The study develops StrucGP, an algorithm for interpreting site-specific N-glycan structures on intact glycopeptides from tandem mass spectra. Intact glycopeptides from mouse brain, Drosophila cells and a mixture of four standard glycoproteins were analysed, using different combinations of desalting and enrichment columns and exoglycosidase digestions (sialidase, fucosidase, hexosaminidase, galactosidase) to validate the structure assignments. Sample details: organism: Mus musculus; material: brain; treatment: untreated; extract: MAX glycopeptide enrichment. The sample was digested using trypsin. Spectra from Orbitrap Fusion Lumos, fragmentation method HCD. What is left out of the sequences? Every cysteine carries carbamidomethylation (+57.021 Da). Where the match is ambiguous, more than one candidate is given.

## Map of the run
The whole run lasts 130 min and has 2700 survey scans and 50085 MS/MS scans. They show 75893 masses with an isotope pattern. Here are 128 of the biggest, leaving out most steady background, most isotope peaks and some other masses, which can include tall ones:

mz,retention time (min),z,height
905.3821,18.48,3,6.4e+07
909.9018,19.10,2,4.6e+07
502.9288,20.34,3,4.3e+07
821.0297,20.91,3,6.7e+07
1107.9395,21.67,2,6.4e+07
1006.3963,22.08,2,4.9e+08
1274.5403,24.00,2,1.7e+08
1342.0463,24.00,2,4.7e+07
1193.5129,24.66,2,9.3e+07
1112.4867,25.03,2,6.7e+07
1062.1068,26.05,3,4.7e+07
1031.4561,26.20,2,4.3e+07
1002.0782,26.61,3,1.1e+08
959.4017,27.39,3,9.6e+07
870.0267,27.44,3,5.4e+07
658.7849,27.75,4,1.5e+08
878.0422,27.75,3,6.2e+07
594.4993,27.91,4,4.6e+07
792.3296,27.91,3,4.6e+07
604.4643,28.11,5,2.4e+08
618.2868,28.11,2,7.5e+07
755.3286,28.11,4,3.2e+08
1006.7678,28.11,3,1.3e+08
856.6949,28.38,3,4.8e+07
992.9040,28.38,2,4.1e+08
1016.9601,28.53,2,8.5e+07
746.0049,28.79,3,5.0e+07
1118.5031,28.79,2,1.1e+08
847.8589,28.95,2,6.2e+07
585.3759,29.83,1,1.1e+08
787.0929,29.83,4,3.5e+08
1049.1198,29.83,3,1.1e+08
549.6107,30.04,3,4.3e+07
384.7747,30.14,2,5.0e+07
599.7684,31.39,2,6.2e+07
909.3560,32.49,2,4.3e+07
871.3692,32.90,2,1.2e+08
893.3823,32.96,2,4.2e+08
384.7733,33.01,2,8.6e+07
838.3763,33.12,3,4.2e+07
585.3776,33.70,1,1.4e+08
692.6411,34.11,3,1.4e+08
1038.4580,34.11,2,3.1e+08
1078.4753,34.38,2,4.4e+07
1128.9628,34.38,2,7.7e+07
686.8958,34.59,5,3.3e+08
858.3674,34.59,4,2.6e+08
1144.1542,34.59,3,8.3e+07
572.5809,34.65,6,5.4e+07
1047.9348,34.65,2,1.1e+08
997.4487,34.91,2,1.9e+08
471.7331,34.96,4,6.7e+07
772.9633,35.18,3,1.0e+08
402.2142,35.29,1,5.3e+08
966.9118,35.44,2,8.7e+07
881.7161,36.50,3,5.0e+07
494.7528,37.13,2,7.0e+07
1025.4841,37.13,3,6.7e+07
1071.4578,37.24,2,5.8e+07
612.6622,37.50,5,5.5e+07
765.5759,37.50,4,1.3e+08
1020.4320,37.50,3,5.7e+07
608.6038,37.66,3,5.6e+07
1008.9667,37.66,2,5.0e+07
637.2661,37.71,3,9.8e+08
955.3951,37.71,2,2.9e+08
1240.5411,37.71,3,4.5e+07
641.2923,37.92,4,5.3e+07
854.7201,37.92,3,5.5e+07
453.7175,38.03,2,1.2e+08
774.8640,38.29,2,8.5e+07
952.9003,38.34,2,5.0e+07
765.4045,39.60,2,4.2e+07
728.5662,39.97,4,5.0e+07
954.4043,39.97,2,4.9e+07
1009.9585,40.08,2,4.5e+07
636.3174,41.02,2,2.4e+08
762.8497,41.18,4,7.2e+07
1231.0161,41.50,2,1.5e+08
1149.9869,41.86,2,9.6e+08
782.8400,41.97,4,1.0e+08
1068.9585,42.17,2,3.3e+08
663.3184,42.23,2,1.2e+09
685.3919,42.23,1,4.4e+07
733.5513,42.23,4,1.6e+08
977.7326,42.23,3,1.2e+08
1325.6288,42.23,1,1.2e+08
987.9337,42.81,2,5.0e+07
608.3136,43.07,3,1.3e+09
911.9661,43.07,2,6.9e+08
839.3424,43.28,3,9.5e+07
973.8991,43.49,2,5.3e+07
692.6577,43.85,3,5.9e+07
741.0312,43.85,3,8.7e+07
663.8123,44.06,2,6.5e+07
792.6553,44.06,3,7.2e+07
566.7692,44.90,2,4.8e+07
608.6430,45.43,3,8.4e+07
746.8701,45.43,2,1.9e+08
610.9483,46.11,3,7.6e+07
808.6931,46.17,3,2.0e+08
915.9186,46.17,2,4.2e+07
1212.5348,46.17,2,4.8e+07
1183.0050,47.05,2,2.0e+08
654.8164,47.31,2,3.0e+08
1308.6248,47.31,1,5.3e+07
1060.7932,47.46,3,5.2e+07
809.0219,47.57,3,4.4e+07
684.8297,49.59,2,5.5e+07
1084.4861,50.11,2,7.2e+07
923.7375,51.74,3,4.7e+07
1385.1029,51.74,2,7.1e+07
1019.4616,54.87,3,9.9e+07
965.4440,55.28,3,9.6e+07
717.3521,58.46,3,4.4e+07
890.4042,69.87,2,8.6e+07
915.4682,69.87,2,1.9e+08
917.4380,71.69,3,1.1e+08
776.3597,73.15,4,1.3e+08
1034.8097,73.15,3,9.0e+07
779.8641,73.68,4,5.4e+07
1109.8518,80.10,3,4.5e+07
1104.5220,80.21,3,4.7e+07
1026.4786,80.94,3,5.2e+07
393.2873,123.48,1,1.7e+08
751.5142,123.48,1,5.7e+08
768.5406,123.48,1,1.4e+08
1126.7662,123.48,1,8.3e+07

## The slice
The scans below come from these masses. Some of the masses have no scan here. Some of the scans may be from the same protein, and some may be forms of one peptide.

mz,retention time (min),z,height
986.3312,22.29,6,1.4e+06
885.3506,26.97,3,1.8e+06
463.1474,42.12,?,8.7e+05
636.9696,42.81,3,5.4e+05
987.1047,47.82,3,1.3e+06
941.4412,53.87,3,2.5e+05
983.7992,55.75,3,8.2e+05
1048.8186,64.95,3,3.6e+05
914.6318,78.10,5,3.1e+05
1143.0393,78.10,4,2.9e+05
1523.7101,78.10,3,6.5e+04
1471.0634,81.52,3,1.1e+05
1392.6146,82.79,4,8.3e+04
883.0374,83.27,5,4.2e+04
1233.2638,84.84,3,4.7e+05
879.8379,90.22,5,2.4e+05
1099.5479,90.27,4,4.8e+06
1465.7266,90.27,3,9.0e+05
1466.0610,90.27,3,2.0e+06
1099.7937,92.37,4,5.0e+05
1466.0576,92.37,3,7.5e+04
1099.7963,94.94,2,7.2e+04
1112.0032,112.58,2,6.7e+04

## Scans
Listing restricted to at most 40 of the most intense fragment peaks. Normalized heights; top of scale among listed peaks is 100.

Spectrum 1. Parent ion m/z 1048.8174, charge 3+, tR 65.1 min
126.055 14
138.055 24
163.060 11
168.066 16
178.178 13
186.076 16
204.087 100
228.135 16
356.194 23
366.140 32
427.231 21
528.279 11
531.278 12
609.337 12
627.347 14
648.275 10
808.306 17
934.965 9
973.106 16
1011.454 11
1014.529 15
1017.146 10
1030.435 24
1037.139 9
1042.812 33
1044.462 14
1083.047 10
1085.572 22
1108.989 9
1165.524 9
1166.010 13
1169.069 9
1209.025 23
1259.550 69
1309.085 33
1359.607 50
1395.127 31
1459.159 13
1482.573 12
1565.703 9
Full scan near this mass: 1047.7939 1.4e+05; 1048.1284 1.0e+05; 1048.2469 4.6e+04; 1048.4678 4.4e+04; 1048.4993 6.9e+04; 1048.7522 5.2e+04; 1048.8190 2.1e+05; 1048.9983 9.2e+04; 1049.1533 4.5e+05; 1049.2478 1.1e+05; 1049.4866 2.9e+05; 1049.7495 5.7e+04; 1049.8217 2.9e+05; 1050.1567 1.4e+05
Rank 1: LNQATVTSNRPGLFYGQCSEICGSNHSF
Probability correct: 90%
Protein: Cytochrome c oxidase subunit 2 (Mtco2, P00405)
Explained peaks:
m/z 228.135: b2
m/z 356.194: b3
m/z 427.231: b4
m/z 528.279: b5
m/z 609.337: b6-H2O
m/z 627.347: b6
m/z 648.275: y6
m/z 808.306: y7
m/z 973.106: y26 3+
m/z 1030.435: y18 2+
m/z 1042.812: precursor-H2O 3+
m/z 1085.572: b10
m/z 1169.069: b21 2+
m/z 1209.025: y21 2+
m/z 1259.550: y22 2+
m/z 1309.085: y23 2+
m/z 1359.607: y24 2+
m/z 1395.127: y25 2+
m/z 1459.159: y26 2+
m/z 1482.573: y13

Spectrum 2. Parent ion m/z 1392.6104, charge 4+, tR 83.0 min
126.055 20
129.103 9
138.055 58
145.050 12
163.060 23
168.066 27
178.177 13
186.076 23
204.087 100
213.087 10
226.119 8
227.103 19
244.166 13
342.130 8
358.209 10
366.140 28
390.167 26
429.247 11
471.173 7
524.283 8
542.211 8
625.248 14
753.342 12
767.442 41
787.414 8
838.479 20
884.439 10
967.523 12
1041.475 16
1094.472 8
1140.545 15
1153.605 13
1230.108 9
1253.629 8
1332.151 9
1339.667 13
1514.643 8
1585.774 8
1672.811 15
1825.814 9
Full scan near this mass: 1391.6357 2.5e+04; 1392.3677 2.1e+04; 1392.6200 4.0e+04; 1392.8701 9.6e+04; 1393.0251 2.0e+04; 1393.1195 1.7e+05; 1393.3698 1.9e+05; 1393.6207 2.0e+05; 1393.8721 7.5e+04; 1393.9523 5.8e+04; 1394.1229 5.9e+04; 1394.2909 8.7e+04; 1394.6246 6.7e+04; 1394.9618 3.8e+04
Rank 1: unidentified

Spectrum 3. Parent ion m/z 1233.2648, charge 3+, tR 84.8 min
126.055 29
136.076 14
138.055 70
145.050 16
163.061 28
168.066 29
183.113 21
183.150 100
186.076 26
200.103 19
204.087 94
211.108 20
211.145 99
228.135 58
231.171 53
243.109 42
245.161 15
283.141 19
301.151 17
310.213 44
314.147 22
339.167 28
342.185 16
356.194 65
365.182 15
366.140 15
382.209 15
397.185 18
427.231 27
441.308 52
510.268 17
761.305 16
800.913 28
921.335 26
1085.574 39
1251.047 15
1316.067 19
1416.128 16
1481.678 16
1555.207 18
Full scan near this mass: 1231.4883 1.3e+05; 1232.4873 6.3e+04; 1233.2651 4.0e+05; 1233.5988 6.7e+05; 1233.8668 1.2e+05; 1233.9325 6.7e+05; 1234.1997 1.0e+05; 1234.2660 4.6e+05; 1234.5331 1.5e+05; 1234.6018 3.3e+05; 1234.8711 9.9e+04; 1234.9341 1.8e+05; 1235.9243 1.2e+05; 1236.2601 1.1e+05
Compared with scan 1, the neutral mass is about 553.34 Da heavier. Recurring here: that scan's b2, b3, b4 and b10.
Rank 1: LNQATVTSNRPGLFYGQCSEICGSNHSFMPIVL
Probability correct: 60%
Alternative assignments: something unlisted (confidence 40%)
Protein: Cytochrome c oxidase subunit 2 (Mtco2, P00405), if the peptide is right
Explained peaks:
m/z 136.076: Y immonium
m/z 211.108: b2-NH3
m/z 228.135: b2
m/z 231.171: y2
m/z 283.141: int. QAT-H2O
m/z 301.151: int. QAT
m/z 310.213: int. PIV
m/z 314.147: int. NQA
m/z 339.167: b3-NH3
m/z 342.185: int. MPI
m/z 356.194: b3
m/z 427.231: b4
m/z 441.308: y4
m/z 510.268: b5-H2O
m/z 1085.574: b10
m/z 1481.678: b27-NH3 2+
m/z 1555.207: b28-NH3 2+

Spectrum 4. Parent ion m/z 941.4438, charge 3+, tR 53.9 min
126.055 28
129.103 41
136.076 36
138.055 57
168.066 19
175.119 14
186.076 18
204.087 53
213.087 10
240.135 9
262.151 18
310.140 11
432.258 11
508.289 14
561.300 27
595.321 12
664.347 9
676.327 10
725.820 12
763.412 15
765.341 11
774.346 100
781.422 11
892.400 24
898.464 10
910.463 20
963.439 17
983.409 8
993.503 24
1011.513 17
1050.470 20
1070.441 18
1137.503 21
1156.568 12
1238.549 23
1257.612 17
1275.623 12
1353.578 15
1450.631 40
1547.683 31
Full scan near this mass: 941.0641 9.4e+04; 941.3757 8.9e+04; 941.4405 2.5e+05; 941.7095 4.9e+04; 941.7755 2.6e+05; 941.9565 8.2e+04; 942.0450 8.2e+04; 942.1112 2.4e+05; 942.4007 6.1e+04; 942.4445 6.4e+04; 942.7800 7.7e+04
Rank 1: SALVHSSVETYTPPDTSSASEDEGSLR
Probability correct: 99%
Protein: Disco-interacting protein 2 homolog A (Dip2a, Q8BWT5)
Explained peaks:
m/z 136.076: Y immonium
m/z 175.119: y1
m/z 213.087: int. PD
m/z 310.140: int. PPD
m/z 432.258: y4
m/z 508.289: b5
m/z 561.300: y5
m/z 595.321: b6
m/z 664.347: b7-H2O
m/z 676.327: y6
m/z 725.820: y14 2+
m/z 763.412: b8-H2O
m/z 765.341: y15-H2O 2+
m/z 774.346: y15 2+
m/z 781.422: b8
m/z 892.400: y8
m/z 910.463: b9
m/z 963.439: y9
m/z 993.503: b10-H2O
m/z 1011.513: b10
m/z 1050.470: y10
m/z 1137.503: y11
m/z 1156.568: b11-H2O
m/z 1238.549: y12
m/z 1257.612: b12-H2O
m/z 1275.623: b12
m/z 1353.578: y13
m/z 1450.631: y14
m/z 1547.683: y15

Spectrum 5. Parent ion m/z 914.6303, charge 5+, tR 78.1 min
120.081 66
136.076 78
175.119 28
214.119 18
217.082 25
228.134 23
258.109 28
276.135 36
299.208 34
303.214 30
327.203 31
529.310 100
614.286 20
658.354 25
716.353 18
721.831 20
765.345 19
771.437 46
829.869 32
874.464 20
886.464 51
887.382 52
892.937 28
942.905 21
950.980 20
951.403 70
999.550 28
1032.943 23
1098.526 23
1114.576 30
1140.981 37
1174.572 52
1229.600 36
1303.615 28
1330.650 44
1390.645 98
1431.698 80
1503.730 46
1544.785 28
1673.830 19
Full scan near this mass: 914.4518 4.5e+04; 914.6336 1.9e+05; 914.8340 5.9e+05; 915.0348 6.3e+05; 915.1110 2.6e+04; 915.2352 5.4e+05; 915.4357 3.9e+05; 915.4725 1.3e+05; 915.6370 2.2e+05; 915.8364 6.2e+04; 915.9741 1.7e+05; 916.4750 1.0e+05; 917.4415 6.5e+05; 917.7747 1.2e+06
Rank 1: KPQSYEDHIESQSEDQYSELFQVQEITTDDIDLEPEKR
Probability correct: 99%
Protein: DmX-like protein 2 (Dmxl2, Q8BPN8)
Explained peaks:
m/z 120.081: F immonium
m/z 136.076: Y immonium
m/z 175.119: y1
m/z 217.082: int. ES
m/z 228.134: int. QV
m/z 258.109: int. QE
m/z 276.135: int. FQ
m/z 303.214: y2
m/z 529.310: y4
m/z 614.286: b10 2+
m/z 658.354: y5
m/z 716.353: y12 2+
m/z 721.831: b12 2+
m/z 765.345: b13 2+
m/z 771.437: y6
m/z 829.869: b14 2+
m/z 886.464: y7
m/z 887.382: b15 2+
m/z 892.937: y15-NH3 2+
m/z 942.905: b16-NH3 2+
m/z 950.980: y16 2+
m/z 951.403: b16 2+
m/z 999.550: y8
m/z 1032.943: b17 2+
m/z 1098.526: b9
m/z 1114.576: y9
m/z 1140.981: b19 2+
m/z 1229.600: y10
m/z 1330.650: y11
m/z 1431.698: y12
m/z 1544.785: y13
m/z 1673.830: y14
Another precursor seems to contribute: GVGIISEGNETVEDIAAR [z=2] - b3 214.119, b4 327.203, y8 874.464, y11 1174.572, y12 1303.615, y13 1390.645, y14 1503.730

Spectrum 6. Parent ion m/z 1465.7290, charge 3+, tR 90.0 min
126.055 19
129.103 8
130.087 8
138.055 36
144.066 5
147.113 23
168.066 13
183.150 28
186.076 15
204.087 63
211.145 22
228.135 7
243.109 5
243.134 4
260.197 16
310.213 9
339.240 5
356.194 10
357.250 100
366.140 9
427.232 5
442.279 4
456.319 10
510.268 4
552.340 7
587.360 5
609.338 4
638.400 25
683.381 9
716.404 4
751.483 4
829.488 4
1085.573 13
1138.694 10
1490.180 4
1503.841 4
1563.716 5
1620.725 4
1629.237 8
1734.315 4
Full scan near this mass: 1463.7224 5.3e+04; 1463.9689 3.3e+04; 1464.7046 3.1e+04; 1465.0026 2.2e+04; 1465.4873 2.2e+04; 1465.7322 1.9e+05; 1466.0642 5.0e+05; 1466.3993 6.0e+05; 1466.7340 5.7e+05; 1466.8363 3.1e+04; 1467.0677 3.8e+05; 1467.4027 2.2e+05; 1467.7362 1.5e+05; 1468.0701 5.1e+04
Relative to scan 1, this peptide measures about 1250.73 Da heavier. The peaks in common include scan 1's b2, b3, b4 and b10.
Rank 1: LNQATVTSNRPGLFYGQCSEICGSNHSFMPIVLEMVPLK
Probability correct: 90%
Protein: Cytochrome c oxidase subunit 2 (Mtco2, P00405)
Explained peaks:
m/z 129.103: y1-H2O
m/z 130.087: y1-NH3
m/z 147.113: y1
m/z 183.150: int. PI-CO
m/z 211.145: int. PI
m/z 228.135: b2
m/z 243.109: int. NQ
m/z 243.134: int. EI
m/z 260.197: y2
m/z 310.213: int. PIV
m/z 339.240: y3-H2O
m/z 356.194: b3
m/z 357.250: y3
m/z 427.232: b4
m/z 456.319: y4
m/z 510.268: b5-H2O
m/z 552.340: int. PIVLE
m/z 587.360: y5
m/z 609.338: b6-H2O
m/z 683.381: int. PIVLEM
m/z 716.404: y6
m/z 829.488: y7
m/z 1085.573: b10
m/z 1138.694: y10
m/z 1490.180: b27 2+
m/z 1503.841: y13
m/z 1563.716: b28 2+
m/z 1620.725: b29-NH3 2+
m/z 1629.237: b29 2+
m/z 1734.315: b31 2+

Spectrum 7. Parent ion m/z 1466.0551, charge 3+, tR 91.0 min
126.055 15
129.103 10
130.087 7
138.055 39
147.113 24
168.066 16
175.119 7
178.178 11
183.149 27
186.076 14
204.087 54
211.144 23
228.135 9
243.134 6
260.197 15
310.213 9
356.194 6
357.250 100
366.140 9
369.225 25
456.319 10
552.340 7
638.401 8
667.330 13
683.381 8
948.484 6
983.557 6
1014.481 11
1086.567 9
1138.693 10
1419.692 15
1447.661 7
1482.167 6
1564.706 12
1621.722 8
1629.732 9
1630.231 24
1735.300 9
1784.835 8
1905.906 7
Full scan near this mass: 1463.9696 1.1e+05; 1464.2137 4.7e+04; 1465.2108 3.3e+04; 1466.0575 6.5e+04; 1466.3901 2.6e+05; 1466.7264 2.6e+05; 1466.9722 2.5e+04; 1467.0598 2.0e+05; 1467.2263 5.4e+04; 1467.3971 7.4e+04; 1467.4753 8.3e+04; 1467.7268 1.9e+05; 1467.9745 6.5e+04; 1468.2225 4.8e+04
Rank 1: LNQATVTSN[Deamidated]RPGLFYGQCSEICGSNHSFMPIVLEMVPLK
Probability correct: 30%
Alternative assignments: LNQATVTSNRPGLFYGQCSEICGSN[Deamidated]HSFMPIVLEMVPLK (confidence 10%); LNQATVTSNRPGLFYGQ[Deamidated]CSEICGSNHSFMPIVLEMVPLK (confidence 5%); something unlisted (confidence 55%)
Protein: Cytochrome c oxidase subunit 2 (Mtco2, P00405), if the peptide is right
Explained peaks for the first candidate:
m/z 129.103: y1-H2O
m/z 130.087: y1-NH3
m/z 147.113: y1
m/z 228.135: b2
m/z 260.197: y2
m/z 310.213: int. PIV
m/z 356.194: b3
m/z 357.250: y3
m/z 456.319: y4
m/z 552.340: int. PIVLE
m/z 683.381: int. PIVLEM
m/z 1138.693: y10
m/z 1482.167: b27-NH3 2+
m/z 1629.732: b29 2+
m/z 1630.231: b29 2+ isotope

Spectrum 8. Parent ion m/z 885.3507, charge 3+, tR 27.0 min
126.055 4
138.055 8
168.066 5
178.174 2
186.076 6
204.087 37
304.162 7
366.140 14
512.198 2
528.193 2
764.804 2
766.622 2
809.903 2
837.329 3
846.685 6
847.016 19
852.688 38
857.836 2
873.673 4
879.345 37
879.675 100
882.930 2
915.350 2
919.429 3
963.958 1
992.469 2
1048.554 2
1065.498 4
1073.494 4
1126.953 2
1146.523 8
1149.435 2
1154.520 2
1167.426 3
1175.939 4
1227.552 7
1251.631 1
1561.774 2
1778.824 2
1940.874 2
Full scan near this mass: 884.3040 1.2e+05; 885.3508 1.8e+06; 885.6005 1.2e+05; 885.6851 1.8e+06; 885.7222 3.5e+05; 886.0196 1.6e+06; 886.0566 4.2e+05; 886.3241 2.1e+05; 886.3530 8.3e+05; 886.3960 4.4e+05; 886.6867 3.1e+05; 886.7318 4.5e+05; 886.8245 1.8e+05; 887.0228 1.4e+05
Rank 1: QLDHESDDADREDEERS[Phospho]QDER
Probability correct: 70%
Alternative assignments: something unlisted (confidence 30%)
Protein: DmX-like protein 2 (Dmxl2, Q8BPN8), if the peptide is right
Explained peaks:
m/z 304.162: y2
m/z 764.804: y11 2+
m/z 766.622: y18 3+
m/z 852.688: precursor-H3PO4 3+
m/z 857.836: y13 2+
m/z 879.345: precursor-H2O 3+
m/z 879.675: precursor-NH3 3+
m/z 915.350: y14 2+
m/z 1126.953: b19-H3PO4 2+
m/z 1149.435: y18 2+
m/z 1167.426: b19-NH3 2+
m/z 1175.939: b19 2+

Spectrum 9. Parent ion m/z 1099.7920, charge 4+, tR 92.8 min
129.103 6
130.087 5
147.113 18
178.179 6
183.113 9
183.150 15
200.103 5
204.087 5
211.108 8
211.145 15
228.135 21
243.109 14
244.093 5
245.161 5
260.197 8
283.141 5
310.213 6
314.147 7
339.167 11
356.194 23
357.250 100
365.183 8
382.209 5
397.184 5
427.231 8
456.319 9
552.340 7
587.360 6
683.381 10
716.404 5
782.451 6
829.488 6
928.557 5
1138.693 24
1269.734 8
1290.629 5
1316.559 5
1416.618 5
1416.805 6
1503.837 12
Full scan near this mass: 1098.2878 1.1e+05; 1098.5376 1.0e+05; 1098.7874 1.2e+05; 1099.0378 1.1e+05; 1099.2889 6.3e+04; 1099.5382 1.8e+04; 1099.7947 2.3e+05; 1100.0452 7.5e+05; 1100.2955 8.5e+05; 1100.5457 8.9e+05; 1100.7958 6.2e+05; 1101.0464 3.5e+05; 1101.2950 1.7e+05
Rank 1: LNQATVTSN[Deamidated]RPGLFYGQCSEICGSNHSFMPIVLEMVPLK
Probability correct: 25%
Alternative assignments: LNQATVTSNRPGLFYGQCSEICGSN[Deamidated]HSFMPIVLEMVPLK (confidence 20%); LNQATVTSNRPGLFYGQCSEICGSNHSFMPIVLEMVPLK as its M+1 isotope (confidence 15%); LNQATVTSNRPGLFYGQ[Deamidated]CSEICGSNHSFMPIVLEMVPLK (confidence 15%); something unlisted (confidence 25%)
Protein: Cytochrome c oxidase subunit 2 (Mtco2, P00405), if the peptide is right
Explained peaks for the first candidate:
m/z 129.103: y1-H2O
m/z 130.087: y1-NH3
m/z 147.113: y1
m/z 183.150: int. PI-CO
m/z 200.103: int. QA
m/z 211.108: b2-NH3
m/z 211.145: int. PI
m/z 228.135: b2
m/z 243.109: int. NQ
m/z 260.197: y2
m/z 310.213: int. PIV
m/z 314.147: int. NQA
m/z 339.167: b3-NH3
m/z 356.194: b3
m/z 357.250: y3
m/z 427.231: b4
m/z 456.319: y4
m/z 552.340: int. PIVLE
m/z 587.360: y5
m/z 683.381: int. PIVLEM
m/z 716.404: y6
m/z 829.488: y7
m/z 928.557: y8
m/z 1138.693: y10
m/z 1269.734: y11
m/z 1416.805: y12
m/z 1503.837: y13

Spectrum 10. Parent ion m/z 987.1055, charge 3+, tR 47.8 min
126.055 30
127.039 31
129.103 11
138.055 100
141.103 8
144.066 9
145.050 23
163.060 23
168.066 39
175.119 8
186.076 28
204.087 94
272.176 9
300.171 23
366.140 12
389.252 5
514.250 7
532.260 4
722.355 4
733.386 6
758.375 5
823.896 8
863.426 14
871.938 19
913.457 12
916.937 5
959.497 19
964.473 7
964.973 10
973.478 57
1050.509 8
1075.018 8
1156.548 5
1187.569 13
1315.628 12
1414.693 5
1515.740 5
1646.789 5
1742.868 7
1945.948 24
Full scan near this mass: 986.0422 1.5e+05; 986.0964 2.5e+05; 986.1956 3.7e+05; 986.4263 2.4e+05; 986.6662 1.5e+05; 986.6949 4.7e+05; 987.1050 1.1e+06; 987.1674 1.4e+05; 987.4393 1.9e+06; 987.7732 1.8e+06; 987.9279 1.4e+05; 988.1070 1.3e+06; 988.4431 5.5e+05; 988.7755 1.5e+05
Rank 1: IWMTVQHN[Glycan:HexNAc2Hex5]NTELTR
Probability correct: 90%
Protein: Contactin-associated protein like 5-1 (Cntnap5a, Q0V8T9)
Explained peaks:
m/z 138.055: ox HexNAc fragment
m/z 144.066: ox HexNAc fragment
m/z 168.066: ox HexNAc-2H2O
m/z 175.119: y1
m/z 186.076: ox HexNAc-H2O
m/z 204.087: ox HexNAc
m/z 272.176: a2
m/z 300.171: b2
m/z 366.140: ox HexHexNAc
m/z 389.252: y3
m/z 514.250: b4-H2O
m/z 532.260: b4
m/z 722.355: y12 2+
m/z 733.386: y6
m/z 871.938: Y0 2+
m/z 973.478: Y1 2+
m/z 1075.018: Y2 2+
m/z 1742.868: Y0
m/z 1945.948: Y1

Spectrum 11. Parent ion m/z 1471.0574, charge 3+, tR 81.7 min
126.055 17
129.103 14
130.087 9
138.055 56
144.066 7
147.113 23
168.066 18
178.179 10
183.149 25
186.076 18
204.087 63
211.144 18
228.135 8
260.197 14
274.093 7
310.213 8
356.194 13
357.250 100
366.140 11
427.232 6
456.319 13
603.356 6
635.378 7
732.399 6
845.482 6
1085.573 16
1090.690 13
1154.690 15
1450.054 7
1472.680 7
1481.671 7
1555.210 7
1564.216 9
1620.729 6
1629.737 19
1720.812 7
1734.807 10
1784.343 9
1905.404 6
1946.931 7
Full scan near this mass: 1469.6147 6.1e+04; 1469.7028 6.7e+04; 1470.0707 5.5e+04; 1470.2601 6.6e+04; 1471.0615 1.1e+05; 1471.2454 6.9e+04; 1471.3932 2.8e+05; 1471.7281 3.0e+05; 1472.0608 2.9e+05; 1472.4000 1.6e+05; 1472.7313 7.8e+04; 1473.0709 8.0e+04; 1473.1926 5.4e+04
Against scan 6, the neutral mass is about 15.99 Da heavier. Shared peaks include scan 6's b2, b3, b4, b10, y1, y2, y3 and y4. Moved by the same mass: that scan's y5 to 603.356, y6 to 732.399, y7 to 845.482, y10 to 1154.690.
Rank 1: LNQATVTSNRPGLFYGQCSEICGSNHSFMPIVLEM[Oxidation]VPLK
Probability correct: 90%
Protein: Cytochrome c oxidase subunit 2 (Mtco2, P00405)
Explained peaks:
m/z 129.103: y1-H2O
m/z 130.087: y1-NH3
m/z 147.113: y1
m/z 183.149: int. PI-CO
m/z 211.144: int. PI
m/z 228.135: b2
m/z 260.197: y2
m/z 310.213: int. PIV
m/z 356.194: b3
m/z 357.250: y3
m/z 427.232: b4
m/z 456.319: y4
m/z 603.356: y5
m/z 732.399: y6
m/z 845.482: y7
m/z 1085.573: b10
m/z 1090.690: y10-CH4SO
m/z 1154.690: y10
m/z 1481.671: b27-NH3 2+
m/z 1555.210: b28-NH3 2+
m/z 1620.729: b29-NH3 2+

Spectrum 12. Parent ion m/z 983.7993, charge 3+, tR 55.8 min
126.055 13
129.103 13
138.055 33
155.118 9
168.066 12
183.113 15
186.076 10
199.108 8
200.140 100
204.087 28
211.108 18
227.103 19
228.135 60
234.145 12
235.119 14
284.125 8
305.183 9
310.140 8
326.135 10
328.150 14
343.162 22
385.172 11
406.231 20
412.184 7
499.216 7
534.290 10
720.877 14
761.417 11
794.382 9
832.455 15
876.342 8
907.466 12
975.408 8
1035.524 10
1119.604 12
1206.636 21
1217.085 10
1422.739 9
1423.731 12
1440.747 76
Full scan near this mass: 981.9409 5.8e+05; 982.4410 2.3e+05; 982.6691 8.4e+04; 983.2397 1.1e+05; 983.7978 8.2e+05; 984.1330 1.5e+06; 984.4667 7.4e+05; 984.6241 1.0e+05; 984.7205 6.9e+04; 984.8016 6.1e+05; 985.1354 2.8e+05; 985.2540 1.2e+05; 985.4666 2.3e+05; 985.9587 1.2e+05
Rank 1: NLDSSPETSSSMSSVPHSSSIANLQTASK
Probability correct: 90%
Protein: DmX-like protein 2 (Dmxl2, Q8BPN8)
Explained peaks:
m/z 129.103: y1-H2O
m/z 199.108: int. PE-CO
m/z 200.140: a2
m/z 211.108: b2-NH3
m/z 227.103: int. PE
m/z 228.135: b2
m/z 234.145: y2
m/z 235.119: int. PH
m/z 305.183: y3
m/z 310.140: int. PET-H2O
m/z 326.135: b3-NH3
m/z 328.150: int. PET
m/z 343.162: b3
m/z 406.231: y4
m/z 412.184: b4-H2O
m/z 499.216: b5-H2O
m/z 534.290: y5
m/z 720.877: y14 2+
m/z 761.417: y7
m/z 832.455: y8
m/z 1119.604: y11
m/z 1206.636: y12
m/z 1217.085: y24 2+
m/z 1422.739: y14-H2O
m/z 1423.731: y14-NH3
m/z 1440.747: y14

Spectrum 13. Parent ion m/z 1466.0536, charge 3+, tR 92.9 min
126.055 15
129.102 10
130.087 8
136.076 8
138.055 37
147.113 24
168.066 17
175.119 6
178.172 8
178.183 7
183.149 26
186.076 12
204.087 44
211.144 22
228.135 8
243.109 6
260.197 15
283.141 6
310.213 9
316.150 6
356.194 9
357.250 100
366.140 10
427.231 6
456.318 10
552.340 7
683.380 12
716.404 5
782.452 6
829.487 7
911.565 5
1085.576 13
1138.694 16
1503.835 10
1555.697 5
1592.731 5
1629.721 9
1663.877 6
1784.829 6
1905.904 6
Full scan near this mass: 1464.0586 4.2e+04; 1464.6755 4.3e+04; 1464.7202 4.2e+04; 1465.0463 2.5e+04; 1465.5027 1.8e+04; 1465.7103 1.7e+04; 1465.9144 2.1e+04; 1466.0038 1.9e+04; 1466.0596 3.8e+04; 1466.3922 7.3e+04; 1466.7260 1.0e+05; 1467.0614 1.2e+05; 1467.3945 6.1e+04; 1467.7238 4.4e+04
Rank 1: LNQATVTSNRPGLFYGQCSEICGSN[Deamidated]HSFMPIVLEMVPLK
Probability correct: 45%
Alternative assignments: LNQATVTSNRPGLFYGQ[Deamidated]CSEICGSNHSFMPIVLEMVPLK (confidence 25%); LNQATVTSNRPGLFYGQCSEICGSNHSFMPIVLEMVPLK as its M+1 isotope (confidence 5%); something unlisted (confidence 25%)
Protein: Cytochrome c oxidase subunit 2 (Mtco2, P00405), if the peptide is right
Explained peaks for the first candidate:
m/z 129.102: y1-H2O
m/z 130.087: y1-NH3
m/z 136.076: Y immonium
m/z 147.113: y1
m/z 183.149: int. PI-CO
m/z 211.144: int. PI
m/z 228.135: b2
m/z 243.109: int. NQ
m/z 260.197: y2
m/z 310.213: int. PIV
m/z 356.194: b3
m/z 357.250: y3
m/z 427.231: b4
m/z 456.318: y4
m/z 552.340: int. PIVLE
m/z 683.380: int. PIVLEM
m/z 716.404: y6
m/z 829.487: y7
m/z 1085.576: b10
m/z 1138.694: y10
m/z 1503.835: y13
m/z 1555.697: b28-NH3 2+
m/z 1629.721: b29 2+

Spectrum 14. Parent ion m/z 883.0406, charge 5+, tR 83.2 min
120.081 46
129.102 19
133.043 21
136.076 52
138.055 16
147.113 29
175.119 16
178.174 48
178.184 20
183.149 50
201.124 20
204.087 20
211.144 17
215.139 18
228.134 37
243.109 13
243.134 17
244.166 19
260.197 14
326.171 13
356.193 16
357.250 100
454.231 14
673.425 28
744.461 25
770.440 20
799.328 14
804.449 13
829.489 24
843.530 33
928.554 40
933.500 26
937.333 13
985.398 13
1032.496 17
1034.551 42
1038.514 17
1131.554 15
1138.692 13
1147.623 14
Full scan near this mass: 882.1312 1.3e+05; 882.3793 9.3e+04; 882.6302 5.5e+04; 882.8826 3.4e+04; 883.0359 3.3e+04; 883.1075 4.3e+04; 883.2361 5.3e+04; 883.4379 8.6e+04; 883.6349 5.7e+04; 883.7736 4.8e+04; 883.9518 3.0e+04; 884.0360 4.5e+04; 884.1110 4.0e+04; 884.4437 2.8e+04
Same neutral mass as scan 11, in a different charge state, but 2 min later. A modification may sit on another residue here, which would move the fragments between the two sites. Shared peaks include scan 11's b2, b3, y1, y2 and y3.
Rank 1: LNQATVTSNRPGLFYGQCSEICGSNHSFM[Oxidation]PIVLEMVPLK
Probability correct: 60%
Alternative assignments: something unlisted (confidence 40%)
Protein: Cytochrome c oxidase subunit 2 (Mtco2, P00405), if the peptide is right
Explained peaks:
m/z 120.081: F immonium
m/z 129.102: y1-H2O
m/z 133.043: C(cam) immonium
m/z 136.076: Y immonium
m/z 147.113: y1
m/z 228.134: b2
m/z 260.197: y2
m/z 356.193: b3
m/z 357.250: y3
m/z 829.489: y7
m/z 928.554: y8
m/z 1138.692: y10

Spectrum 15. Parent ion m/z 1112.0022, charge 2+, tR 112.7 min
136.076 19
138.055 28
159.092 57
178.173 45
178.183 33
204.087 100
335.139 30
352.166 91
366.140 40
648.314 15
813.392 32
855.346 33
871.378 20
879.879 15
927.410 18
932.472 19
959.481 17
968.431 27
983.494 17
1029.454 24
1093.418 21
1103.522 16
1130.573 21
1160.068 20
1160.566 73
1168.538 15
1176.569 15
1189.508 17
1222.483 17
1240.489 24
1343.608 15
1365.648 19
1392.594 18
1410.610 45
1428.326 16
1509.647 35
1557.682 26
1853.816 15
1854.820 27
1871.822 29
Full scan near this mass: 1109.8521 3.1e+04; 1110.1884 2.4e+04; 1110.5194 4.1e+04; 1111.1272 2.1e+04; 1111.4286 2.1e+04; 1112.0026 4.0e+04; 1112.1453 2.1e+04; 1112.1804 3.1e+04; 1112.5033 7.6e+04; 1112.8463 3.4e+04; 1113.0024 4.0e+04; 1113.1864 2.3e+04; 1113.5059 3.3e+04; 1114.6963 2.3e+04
Rank 1: ETQSSESTNEFGIFNSLWF
Probability correct: 90%
Protein: Glutamate receptor 2 (Gria2, P23819)
Explained peaks:
m/z 159.092: W immonium
m/z 352.166: y2
m/z 648.314: y5-H2O
m/z 813.392: y6
m/z 983.494: y8
m/z 1093.418: b10
m/z 1130.573: y9
m/z 1222.483: b11-H2O
m/z 1240.489: b11
m/z 1392.594: b13-H2O
m/z 1410.610: b13
m/z 1557.682: b14
m/z 1853.816: b17-H2O
m/z 1854.820: b17-NH3
m/z 1871.822: b17

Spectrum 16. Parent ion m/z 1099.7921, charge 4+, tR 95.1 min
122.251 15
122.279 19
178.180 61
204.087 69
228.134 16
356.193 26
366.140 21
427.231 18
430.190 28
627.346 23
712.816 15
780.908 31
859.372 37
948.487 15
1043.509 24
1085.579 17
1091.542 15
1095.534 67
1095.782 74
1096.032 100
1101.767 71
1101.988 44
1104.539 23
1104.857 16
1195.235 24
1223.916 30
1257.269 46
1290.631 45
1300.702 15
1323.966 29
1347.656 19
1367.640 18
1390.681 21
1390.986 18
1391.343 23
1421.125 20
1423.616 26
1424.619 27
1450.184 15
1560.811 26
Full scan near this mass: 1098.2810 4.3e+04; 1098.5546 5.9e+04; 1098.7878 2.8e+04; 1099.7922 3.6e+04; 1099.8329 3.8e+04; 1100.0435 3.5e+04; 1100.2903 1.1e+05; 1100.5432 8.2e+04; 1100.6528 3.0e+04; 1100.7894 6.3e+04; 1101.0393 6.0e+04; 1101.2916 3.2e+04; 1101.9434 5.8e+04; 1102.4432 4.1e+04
Rank 1: LNQATVTSNRPGLFYGQCSEICGSN[Deamidated]HSFMPIVLEMVPLK
Probability correct: 25%
Alternative assignments: LNQATVTSNRPGLFYGQ[Deamidated]CSEICGSNHSFMPIVLEMVPLK (confidence 10%); something unlisted (confidence 65%)
Protein: Cytochrome c oxidase subunit 2 (Mtco2, P00405), if the peptide is right
Explained peaks for the first candidate:
m/z 228.134: b2
m/z 356.193: b3
m/z 427.231: b4
m/z 627.346: b6
m/z 1085.579: b10
m/z 1095.534: precursor-NH3 4+
m/z 1095.782: precursor-NH3 4+ isotope
m/z 1096.032: precursor-NH3 4+ 2nd isotope
m/z 1257.269: y33 3+
m/z 1323.966: y35 3+
m/z 1347.656: y36 3+
m/z 1367.640: y24 2+

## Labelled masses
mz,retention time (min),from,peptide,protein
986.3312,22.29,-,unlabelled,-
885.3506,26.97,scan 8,QLDHESDDADREDEERS[Phospho]QDER (uncertain),"Dmxl2, if the peptide is right"
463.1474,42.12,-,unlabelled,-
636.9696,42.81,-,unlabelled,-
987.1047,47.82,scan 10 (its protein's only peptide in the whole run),IWMTVQHN[Glycan:HexNAc2Hex5]NTELTR,Cntnap5a (rests on one peptide)
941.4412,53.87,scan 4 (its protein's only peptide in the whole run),SALVHSSVETYTPPDTSSASEDEGSLR,Dip2a (rests on one peptide)
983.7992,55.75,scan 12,NLDSSPETSSSMSSVPHSSSIANLQTASK,Dmxl2
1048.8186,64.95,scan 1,LNQATVTSNRPGLFYGQCSEICGSNHSF,Mtco2
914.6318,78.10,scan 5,KPQSYEDHIESQSEDQYSELFQVQEITTDDIDLEPEKR,Dmxl2
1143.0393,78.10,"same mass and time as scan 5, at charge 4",KPQSYEDHIESQSEDQYSELFQVQEITTDDIDLEPEKR,Dmxl2
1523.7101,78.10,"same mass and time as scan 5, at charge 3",KPQSYEDHIESQSEDQYSELFQVQEITTDDIDLEPEKR,Dmxl2
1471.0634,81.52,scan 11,LNQATVTSNRPGLFYGQCSEICGSNHSFMPIVLEM[Oxidation]VPLK,Mtco2
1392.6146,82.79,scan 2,unlabelled,-
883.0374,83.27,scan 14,LNQATVTSNRPGLFYGQCSEICGSNHSFM[Oxidation]PIVLEMVPLK (uncertain),"Mtco2, if the peptide is right"
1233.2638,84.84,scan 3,LNQATVTSNRPGLFYGQCSEICGSNHSFMPIVL (uncertain),"Mtco2, if the peptide is right"
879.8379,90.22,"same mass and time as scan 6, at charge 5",LNQATVTSNRPGLFYGQCSEICGSNHSFMPIVLEMVPLK,Mtco2
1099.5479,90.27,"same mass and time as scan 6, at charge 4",LNQATVTSNRPGLFYGQCSEICGSNHSFMPIVLEMVPLK,Mtco2
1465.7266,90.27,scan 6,LNQATVTSNRPGLFYGQCSEICGSNHSFMPIVLEMVPLK,Mtco2
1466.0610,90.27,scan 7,LNQATVTSN[Deamidated]RPGLFYGQCSEICGSNHSFMPIVLEMVPLK (only a guess),"Mtco2, if the peptide is right"
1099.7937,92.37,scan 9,LNQATVTSN[Deamidated]RPGLFYGQCSEICGSNHSFMPIVLEMVPLK (only a guess),"Mtco2, if the peptide is right"
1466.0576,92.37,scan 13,LNQATVTSNRPGLFYGQCSEICGSN[Deamidated]HSFMPIVLEMVPLK (only a guess),"Mtco2, if the peptide is right"
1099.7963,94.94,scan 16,LNQATVTSNRPGLFYGQCSEICGSN[Deamidated]HSFMPIVLEMVPLK (only a guess),"Mtco2, if the peptide is right"
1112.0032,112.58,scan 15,ETQSSESTNEFGIFNSLWF,Gria2

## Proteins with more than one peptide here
- Scans 1, 6 and 11: 2 peptides of Cytochrome c oxidase subunit 2 (Mtco2, P00405). These scans cover residues 179-217 of its 227 residues. Scans 3, 7, 9, 13, 14 and 16 may belong here too.
- Scans 5 and 12: 2 peptides of DmX-like protein 2 (Dmxl2, Q8BPN8). These scans cover residues 942-970 and 1451-1488 of its 3032 residues. Scan 8 may belong here too.